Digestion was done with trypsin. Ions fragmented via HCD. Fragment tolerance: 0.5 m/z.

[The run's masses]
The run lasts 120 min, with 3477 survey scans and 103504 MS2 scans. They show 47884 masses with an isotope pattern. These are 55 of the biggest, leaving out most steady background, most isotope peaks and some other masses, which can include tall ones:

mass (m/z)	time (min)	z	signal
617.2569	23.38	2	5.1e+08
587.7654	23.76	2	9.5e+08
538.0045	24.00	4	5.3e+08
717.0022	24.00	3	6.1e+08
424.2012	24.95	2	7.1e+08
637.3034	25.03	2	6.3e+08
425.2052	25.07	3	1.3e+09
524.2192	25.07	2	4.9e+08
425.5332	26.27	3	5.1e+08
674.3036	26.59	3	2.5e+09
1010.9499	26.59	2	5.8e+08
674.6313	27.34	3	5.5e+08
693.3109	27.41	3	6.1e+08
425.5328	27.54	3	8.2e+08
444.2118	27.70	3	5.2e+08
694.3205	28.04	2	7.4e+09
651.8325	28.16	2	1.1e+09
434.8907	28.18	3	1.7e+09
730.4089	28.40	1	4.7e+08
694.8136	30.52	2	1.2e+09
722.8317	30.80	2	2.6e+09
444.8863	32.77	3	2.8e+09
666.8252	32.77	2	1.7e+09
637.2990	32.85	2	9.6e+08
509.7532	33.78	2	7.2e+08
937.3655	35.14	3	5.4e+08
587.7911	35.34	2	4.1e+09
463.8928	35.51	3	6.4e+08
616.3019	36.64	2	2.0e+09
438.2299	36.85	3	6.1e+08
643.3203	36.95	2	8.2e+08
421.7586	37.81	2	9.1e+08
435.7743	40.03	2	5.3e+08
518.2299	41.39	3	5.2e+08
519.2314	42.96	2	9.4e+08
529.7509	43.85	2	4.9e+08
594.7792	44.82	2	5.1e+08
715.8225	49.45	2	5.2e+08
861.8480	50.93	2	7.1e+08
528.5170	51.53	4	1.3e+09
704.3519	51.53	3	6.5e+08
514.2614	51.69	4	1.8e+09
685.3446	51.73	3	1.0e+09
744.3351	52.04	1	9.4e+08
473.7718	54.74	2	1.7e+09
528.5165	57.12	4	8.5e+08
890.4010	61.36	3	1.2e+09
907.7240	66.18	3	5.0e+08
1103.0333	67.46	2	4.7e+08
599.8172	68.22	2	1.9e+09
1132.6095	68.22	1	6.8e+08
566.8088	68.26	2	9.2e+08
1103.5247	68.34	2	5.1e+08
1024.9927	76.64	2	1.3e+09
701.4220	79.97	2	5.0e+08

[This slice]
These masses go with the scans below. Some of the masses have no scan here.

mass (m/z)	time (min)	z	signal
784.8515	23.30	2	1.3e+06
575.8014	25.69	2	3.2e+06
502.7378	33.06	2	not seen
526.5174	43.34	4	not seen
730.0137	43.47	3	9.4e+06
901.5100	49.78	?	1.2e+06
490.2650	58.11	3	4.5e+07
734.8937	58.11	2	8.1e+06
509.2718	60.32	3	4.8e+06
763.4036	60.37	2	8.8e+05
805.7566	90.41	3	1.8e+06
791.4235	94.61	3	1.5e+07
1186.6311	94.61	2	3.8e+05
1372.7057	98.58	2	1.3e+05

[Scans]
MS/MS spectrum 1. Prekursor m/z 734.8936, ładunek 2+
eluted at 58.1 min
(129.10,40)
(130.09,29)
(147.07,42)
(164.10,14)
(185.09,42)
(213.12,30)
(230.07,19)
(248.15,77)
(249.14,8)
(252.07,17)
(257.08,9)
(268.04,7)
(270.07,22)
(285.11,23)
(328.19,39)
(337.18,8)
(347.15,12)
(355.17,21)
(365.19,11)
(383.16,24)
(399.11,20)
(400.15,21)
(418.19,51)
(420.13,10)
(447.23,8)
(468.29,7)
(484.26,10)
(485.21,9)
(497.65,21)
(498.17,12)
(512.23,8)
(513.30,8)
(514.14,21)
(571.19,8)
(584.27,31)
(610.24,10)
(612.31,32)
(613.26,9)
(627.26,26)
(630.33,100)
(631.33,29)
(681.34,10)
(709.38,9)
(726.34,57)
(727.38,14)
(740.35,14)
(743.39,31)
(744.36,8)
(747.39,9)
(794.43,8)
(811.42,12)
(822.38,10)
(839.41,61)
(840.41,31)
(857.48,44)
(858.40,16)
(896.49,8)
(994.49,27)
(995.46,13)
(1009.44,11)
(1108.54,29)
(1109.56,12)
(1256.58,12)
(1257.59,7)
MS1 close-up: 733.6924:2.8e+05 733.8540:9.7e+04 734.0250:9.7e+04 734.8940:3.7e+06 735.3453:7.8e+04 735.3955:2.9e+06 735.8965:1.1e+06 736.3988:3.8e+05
Proposed peptides:
* VLDFHNLPDGITK | 0.99
Assigned peaks:
129.10: y1-H2O+
147.07: y1+
185.09: a2+
213.12: b2+
248.15: y2+
328.19: b3+
400.15: y4-H2O+
418.19: y4+
447.23: a4+
571.19: y10++
584.27: a5+
612.31: b5+
630.33: y6+
631.33: y6+ isotope
709.38: b6-NH3+
743.39: y7+
744.36: y7+ isotope
811.42: a7+
822.38: b7-NH3+
839.41: b7+
840.41: b7+ isotope
857.48: y8+
858.40: y8+ isotope
994.49: y9+
995.46: y9+ isotope
1108.54: b10+
1109.56: b10+ isotope
1256.58: y11+
1257.59: y11+ isotope

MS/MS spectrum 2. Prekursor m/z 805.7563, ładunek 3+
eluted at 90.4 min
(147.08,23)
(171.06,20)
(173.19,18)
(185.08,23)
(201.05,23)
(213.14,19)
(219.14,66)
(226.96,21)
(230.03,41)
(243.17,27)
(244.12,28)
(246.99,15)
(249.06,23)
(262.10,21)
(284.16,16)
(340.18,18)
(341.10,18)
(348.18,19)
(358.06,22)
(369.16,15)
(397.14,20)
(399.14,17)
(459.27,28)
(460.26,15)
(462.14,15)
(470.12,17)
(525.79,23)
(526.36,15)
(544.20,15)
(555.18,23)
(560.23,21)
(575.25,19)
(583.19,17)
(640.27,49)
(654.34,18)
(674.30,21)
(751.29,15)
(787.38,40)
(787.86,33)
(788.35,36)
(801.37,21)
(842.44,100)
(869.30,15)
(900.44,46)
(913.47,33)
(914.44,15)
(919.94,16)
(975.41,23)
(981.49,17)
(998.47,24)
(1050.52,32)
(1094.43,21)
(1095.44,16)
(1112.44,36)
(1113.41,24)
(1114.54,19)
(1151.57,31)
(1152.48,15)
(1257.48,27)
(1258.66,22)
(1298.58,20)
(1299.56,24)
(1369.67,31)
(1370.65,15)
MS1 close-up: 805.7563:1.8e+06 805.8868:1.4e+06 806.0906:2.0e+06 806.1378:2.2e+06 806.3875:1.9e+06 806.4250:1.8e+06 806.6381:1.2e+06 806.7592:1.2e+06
Proposed peptides:
* VFTTQELVQAFTHAPAVLEADK | 0.99
Assigned peaks:
147.08: y1+
219.14: a2+
244.12: y2-H2O+
246.99: b2+
262.10: y2+
348.18: b3+
462.14: y4+
525.79: y10++
560.23: b5-NH3+
575.25: y5+
674.30: y6+
787.38: b14++
801.37: b7-H2O+
842.44: y8+
900.44: b8-H2O+
913.47: y9+
914.44: y9+ isotope
919.94: y17++
1050.52: y10+
1151.57: y11+
1152.48: y11+ isotope
1298.58: y12+
1369.67: y13+
1370.65: y13+ isotope

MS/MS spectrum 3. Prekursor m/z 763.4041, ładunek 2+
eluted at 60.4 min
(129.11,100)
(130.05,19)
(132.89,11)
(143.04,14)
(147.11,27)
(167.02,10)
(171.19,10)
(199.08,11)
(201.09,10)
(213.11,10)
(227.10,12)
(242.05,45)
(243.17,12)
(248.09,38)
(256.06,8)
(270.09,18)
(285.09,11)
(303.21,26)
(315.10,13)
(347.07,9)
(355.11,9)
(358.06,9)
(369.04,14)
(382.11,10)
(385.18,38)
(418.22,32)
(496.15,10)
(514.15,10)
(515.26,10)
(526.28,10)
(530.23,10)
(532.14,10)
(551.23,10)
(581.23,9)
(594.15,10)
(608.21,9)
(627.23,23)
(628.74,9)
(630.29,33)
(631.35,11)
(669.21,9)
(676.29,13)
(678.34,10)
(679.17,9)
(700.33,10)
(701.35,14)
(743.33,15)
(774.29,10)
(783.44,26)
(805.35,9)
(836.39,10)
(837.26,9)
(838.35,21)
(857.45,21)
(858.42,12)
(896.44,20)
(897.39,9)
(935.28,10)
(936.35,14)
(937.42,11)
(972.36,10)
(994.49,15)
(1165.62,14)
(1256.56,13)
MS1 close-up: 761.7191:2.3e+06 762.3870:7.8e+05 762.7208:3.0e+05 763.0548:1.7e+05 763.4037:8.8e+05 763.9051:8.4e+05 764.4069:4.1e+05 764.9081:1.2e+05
Relative to scan 1, the neutral mass is about 57.02 Da heavier. Shared peaks include that scan's y1+, y2+, y4+, y6+, y7+, y8+, y9+ and y11+. Moved by the same mass: that scan's b2+ to 270.09, b3+ to 385.18, b5+ to 669.21, b7+ to 896.44, b10+ to 1165.62.
Proposed peptides:
* [Carbamidomethyl]-VLDFHNLPDGITK | 0.70
* none of these | 0.30
Assigned peaks:
129.11: a1+
147.11: y1+
242.05: a2+
248.09: y2+
270.09: b2+
385.18: b3+
418.22: y4+
514.15: b4-H2O+
515.26: y5-H2O+ or b4-NH3+
532.14: b4+
628.74: y11++
630.29: y6+
631.35: y6+ isotope
669.21: b5+
743.33: y7+
783.44: b6+
857.45: y8+
858.42: y8+ isotope
896.44: b7+
897.39: b7+ isotope
994.49: y9+
1165.62: b10+
1256.56: y11+

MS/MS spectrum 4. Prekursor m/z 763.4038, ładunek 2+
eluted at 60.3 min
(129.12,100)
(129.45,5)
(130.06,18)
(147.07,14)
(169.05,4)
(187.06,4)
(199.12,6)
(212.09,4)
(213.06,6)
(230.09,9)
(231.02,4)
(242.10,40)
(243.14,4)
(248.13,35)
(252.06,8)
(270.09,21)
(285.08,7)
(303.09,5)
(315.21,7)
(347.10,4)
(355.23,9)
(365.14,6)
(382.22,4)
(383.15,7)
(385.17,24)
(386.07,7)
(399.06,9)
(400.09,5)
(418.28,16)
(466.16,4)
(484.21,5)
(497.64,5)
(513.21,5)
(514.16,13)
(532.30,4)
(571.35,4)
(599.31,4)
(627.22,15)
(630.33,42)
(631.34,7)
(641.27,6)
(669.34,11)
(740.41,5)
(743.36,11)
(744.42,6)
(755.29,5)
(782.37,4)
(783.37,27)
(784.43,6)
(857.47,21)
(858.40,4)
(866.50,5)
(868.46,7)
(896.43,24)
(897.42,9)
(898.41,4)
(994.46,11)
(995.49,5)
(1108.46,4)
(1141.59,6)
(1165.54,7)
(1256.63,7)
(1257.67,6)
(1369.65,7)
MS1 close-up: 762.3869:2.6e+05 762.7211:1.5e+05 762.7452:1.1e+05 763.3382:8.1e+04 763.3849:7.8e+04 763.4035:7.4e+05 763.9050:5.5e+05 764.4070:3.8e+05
Compared with scan 1, this peptide measures about 57.02 Da heavier. Shared peaks include that scan's y2+, y4+, y6+, y7+, y8+, y9+, y10++ and y11+. Shifted by that mass: that scan's b2+ to 270.09, b3+ to 385.17, b5+ to 669.34, b7+ to 896.43, b10+ to 1165.54.
Proposed peptides:
* [Carbamidomethyl]-VLDFHNLPDGITK | 0.85
* none of these | 0.15
Assigned peaks:
129.12: a1+
147.07: y1+
230.09: y2-H2O+
242.10: a2+
248.13: y2+
252.06: b2-H2O+
270.09: b2+
385.17: b3+
386.07: b3+ isotope
418.28: y4+
514.16: b4-H2O+
532.30: b4+
571.35: y10++
630.33: y6+
631.34: y6+ isotope
641.27: a5+
669.34: b5+
743.36: y7+
744.42: y7+ isotope
783.37: b6+
784.43: b6+ isotope
857.47: y8+
858.40: y8+ isotope
868.46: a7+
896.43: b7+
897.42: b7+ isotope
994.46: y9+
995.49: y9+ isotope
1108.46: b9+
1141.59: y10+
1165.54: b10+
1256.63: y11+
1257.67: y11+ isotope
1369.65: y12+

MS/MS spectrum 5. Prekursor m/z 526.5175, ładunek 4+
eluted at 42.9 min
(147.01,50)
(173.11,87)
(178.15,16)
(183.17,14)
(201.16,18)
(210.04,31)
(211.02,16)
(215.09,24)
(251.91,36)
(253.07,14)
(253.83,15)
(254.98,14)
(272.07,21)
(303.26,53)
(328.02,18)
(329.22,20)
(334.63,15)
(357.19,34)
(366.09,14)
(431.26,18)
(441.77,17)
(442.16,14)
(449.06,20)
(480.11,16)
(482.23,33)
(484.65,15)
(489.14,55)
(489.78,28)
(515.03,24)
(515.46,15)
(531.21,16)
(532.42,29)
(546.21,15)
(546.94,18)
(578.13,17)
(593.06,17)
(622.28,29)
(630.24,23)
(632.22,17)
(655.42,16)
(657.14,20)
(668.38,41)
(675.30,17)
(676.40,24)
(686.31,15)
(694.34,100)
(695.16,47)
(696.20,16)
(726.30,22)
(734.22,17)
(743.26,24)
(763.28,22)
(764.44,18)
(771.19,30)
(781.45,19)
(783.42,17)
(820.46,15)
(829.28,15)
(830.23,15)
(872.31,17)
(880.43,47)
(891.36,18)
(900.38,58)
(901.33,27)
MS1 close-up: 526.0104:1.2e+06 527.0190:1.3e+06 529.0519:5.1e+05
Proposed peptides:
* AGNREENEILPPDHLN[Deamidated]GVK | 0.98
Assigned peaks:
147.01: y1+
215.09: a3+
303.26: y3+
329.22: b6++
489.14: y9++
531.21: y5+
668.38: y6+
771.19: b7+
783.42: y7+
880.43: y8+
900.38: b8+
901.33: b8+ isotope

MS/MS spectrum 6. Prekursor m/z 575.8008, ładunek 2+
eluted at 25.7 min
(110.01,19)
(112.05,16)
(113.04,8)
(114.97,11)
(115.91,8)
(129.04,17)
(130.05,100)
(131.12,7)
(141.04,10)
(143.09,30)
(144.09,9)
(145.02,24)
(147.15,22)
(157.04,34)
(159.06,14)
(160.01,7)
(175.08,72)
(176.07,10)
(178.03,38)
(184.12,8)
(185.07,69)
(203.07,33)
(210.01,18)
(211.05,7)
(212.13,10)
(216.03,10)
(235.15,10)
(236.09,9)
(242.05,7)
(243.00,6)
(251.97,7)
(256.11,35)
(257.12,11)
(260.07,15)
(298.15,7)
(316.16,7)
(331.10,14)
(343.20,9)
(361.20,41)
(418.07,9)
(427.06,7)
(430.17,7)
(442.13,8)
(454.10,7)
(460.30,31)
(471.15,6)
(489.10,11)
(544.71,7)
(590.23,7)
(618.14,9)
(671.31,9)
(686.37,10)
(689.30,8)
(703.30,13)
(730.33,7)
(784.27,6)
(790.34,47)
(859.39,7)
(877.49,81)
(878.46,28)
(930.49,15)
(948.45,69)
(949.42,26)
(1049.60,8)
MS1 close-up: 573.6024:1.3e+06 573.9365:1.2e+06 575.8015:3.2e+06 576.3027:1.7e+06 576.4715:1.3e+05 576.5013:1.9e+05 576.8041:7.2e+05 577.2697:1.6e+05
Proposed peptides:
* TTASSQDVTLK | 0.99
Assigned peaks:
129.04: y1-H2O+
130.05: y1-NH3+
147.15: y1+
175.08: a2+
185.07: b2-H2O+
203.07: b2+
256.11: b3-H2O+
260.07: y2+
343.20: y3-H2O+ or b4-H2O+
361.20: y3+ or b4+
430.17: b5-H2O+
460.30: y4+
686.37: y6-NH3+
703.30: y6+
790.34: y7+ or b8+
859.39: y8-H2O+
877.49: y8+
878.46: y8+ isotope
930.49: y9-H2O+
948.45: y9+
949.42: y9+ isotope
1049.60: y10+

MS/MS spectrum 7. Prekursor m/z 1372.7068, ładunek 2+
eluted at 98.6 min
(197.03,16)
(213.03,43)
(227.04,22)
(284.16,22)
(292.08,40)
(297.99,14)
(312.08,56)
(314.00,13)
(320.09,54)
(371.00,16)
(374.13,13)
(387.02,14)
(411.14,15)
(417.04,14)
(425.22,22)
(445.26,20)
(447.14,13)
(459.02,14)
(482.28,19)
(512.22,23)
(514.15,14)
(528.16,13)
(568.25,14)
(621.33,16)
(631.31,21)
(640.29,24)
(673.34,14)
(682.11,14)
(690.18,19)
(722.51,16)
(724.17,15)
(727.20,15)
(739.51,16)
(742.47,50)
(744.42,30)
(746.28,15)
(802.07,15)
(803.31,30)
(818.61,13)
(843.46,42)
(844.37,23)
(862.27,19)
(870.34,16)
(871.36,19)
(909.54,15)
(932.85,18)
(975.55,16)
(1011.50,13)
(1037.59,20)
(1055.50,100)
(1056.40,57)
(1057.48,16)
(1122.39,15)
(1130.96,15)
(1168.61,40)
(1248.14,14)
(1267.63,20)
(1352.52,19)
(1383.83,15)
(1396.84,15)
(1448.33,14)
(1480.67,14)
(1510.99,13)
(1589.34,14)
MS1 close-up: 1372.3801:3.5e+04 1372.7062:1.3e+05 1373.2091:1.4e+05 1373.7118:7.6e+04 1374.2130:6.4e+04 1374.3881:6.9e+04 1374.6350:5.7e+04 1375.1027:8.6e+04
Proposed peptides:
* [Carbamidomethyl]-DFPDVLSGAYIIEVIPDTPAEAGGLK | 0.50
* [Carbamidomethyl]-DFPDVISGAYIIEVIPDTPAEAGGLK | 0.15
* D[Carbamidomethyl]FPDVLSGAYIIEVIPDTPAEAGGLK | 0.05
* none of these | 0.30
Assigned peaks under the best match:
292.08: a2+
320.09: b2+
374.13: y4+
417.04: b3+
445.26: y5+
514.15: b4-H2O+
631.31: b5+
742.47: y8+
744.42: b6+
843.46: y9+
844.37: y9+ isotope
870.34: b8-H2O+
1037.59: y11-H2O+
1055.50: y11+
1056.40: y11+ isotope
1122.39: b10+
1168.61: y12+
1267.63: y13+
1396.84: y14+

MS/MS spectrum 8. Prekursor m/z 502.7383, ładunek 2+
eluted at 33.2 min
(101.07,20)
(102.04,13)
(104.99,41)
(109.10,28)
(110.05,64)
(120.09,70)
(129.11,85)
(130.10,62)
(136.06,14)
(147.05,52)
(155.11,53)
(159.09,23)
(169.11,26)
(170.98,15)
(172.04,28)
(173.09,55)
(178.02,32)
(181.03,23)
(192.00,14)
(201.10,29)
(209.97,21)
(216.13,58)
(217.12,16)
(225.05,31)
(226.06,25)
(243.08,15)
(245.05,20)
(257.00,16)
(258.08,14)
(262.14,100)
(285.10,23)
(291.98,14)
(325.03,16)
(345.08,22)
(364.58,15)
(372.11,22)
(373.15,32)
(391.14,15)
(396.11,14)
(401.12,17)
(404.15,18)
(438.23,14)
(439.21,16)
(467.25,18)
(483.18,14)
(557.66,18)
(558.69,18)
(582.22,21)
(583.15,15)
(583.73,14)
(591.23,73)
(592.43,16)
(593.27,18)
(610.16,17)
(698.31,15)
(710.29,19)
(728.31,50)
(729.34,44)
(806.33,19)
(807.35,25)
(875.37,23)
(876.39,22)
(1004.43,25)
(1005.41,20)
Proposed peptides:
* EFHSLEDK | 0.99
Assigned peaks:
110.05: imm. H
120.09: imm. F
129.11: y1-H2O+
147.05: y1+
245.05: y2-NH3+
262.14: y2+
373.15: y3-H2O+
391.14: y3+
396.11: b3-H2O+
438.23: y7++
483.18: b4-H2O+
591.23: y5+
710.29: y6-H2O+
728.31: y6+
875.37: y7+

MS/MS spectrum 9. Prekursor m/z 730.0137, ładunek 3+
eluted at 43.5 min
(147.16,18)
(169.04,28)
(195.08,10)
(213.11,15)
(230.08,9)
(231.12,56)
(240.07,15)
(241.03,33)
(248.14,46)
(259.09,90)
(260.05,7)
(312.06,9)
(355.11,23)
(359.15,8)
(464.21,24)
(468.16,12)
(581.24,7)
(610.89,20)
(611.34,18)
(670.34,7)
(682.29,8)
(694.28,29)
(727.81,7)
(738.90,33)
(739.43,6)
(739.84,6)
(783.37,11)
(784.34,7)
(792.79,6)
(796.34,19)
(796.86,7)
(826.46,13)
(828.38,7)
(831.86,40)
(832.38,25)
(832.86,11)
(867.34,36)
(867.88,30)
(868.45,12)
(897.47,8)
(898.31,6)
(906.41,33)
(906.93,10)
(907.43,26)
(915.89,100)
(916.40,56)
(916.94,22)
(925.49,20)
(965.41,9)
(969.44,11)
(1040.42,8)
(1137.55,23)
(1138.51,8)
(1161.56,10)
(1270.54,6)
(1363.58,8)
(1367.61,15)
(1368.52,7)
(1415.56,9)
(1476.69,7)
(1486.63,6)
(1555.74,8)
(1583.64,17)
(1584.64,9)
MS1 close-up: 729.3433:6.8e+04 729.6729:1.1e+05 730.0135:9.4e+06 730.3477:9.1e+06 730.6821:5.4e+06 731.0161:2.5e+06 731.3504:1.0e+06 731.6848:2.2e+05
Proposed peptides:
* EEVPAADLSDRVPDTESETK | 0.99
Assigned peaks:
147.16: y1+
230.08: y2-H2O+
231.12: a2+
241.03: b2-H2O+
248.14: y2+
259.09: b2+
359.15: y3-H2O+
464.21: y4+
581.24: y10++
611.34: y17+++
682.29: y12++
694.28: y6+
738.90: y13++
796.34: y14++
831.86: y15++
867.34: y16++
897.47: b17-H2O++
906.41: y8+
915.89: y17++
965.41: y18++
1161.56: y10+
1363.58: y12+

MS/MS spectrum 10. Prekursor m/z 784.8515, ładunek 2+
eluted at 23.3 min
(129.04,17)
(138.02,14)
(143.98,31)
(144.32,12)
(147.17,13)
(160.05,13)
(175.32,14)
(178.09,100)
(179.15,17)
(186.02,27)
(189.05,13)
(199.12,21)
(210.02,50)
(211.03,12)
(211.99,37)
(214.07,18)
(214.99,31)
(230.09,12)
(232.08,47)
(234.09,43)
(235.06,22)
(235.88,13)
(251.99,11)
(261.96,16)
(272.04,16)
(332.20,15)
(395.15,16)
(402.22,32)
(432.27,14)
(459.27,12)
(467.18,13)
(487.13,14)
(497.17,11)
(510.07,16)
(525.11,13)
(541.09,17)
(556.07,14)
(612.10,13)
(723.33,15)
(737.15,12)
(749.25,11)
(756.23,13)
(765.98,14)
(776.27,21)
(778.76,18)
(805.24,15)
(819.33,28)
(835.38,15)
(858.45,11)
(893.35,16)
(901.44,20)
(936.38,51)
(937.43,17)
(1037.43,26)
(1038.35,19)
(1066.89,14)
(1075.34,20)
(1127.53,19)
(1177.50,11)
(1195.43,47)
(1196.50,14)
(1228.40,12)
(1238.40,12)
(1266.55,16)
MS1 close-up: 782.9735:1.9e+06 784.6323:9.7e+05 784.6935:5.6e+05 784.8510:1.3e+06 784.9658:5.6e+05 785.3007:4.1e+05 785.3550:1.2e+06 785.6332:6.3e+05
Proposed peptides:
* STNAGTTC[Carbamidomethyl]TGTDLNR | 0.99
Assigned peaks:
189.05: b2+
402.22: y3+
936.38: y8+
937.43: y8+ isotope
1037.43: y9+
1038.35: y9+ isotope
1177.50: y11-H2O+
1195.43: y11+
1196.50: y11+ isotope
1266.55: y12+

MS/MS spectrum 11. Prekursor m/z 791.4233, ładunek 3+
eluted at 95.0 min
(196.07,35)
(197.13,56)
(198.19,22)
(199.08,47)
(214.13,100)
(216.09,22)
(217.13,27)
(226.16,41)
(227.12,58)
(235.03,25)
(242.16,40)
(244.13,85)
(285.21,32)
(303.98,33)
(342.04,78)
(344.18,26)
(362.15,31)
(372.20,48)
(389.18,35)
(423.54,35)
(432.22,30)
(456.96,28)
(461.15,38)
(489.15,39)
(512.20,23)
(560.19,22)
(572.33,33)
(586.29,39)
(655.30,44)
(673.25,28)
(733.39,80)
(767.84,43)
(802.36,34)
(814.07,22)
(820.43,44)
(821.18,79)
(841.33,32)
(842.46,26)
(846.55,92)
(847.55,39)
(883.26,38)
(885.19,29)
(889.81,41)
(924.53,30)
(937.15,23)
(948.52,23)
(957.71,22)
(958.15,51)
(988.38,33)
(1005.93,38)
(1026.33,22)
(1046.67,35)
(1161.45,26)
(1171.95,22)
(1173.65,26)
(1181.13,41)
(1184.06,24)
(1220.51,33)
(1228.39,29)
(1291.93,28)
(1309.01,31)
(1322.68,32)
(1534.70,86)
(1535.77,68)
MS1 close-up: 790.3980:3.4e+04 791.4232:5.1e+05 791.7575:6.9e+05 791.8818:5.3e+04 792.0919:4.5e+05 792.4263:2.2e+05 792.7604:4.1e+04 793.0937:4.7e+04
Proposed peptides:
* QLFSGGTFPEDFSILFTIKPK | 0.99
Assigned peaks:
214.13: a2+
226.16: y2-H2O+
242.16: b2+
244.13: y2+
372.20: y3+
389.18: b3+
512.20: y13+++
586.29: y5+
655.30: y11++
673.25: b7-H2O+
733.39: y6+
767.84: y13++
820.43: b15++
841.33: y14++
846.55: y7+
847.55: y7+ isotope
1046.67: y9+
1161.45: b11-H2O+
1534.70: y13+
1535.77: y13+ isotope

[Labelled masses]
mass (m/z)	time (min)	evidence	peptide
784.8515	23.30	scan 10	STNAGTTC[Carbamidomethyl]TGTDLNR
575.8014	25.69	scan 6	TTASSQDVTLK
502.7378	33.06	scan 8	EFHSLEDK
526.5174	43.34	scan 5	AGNREENEILPPDHLN[Deamidated]GVK
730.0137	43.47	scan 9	EEVPAADLSDRVPDTESETK
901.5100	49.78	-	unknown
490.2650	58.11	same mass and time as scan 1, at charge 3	VLDFHNLPDGITK
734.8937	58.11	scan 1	VLDFHNLPDGITK
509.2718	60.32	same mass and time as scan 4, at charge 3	[Carbamidomethyl]-VLDFHNLPDGITK
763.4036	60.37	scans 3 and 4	[Carbamidomethyl]-VLDFHNLPDGITK
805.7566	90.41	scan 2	VFTTQELVQAFTHAPAVLEADK
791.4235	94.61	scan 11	QLFSGGTFPEDFSILFTIKPK
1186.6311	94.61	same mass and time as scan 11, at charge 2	QLFSGGTFPEDFSILFTIKPK
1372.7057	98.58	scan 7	[Carbamidomethyl]-DFPDVLSGAYIIEVIPDTPAEAGGLK (only a guess)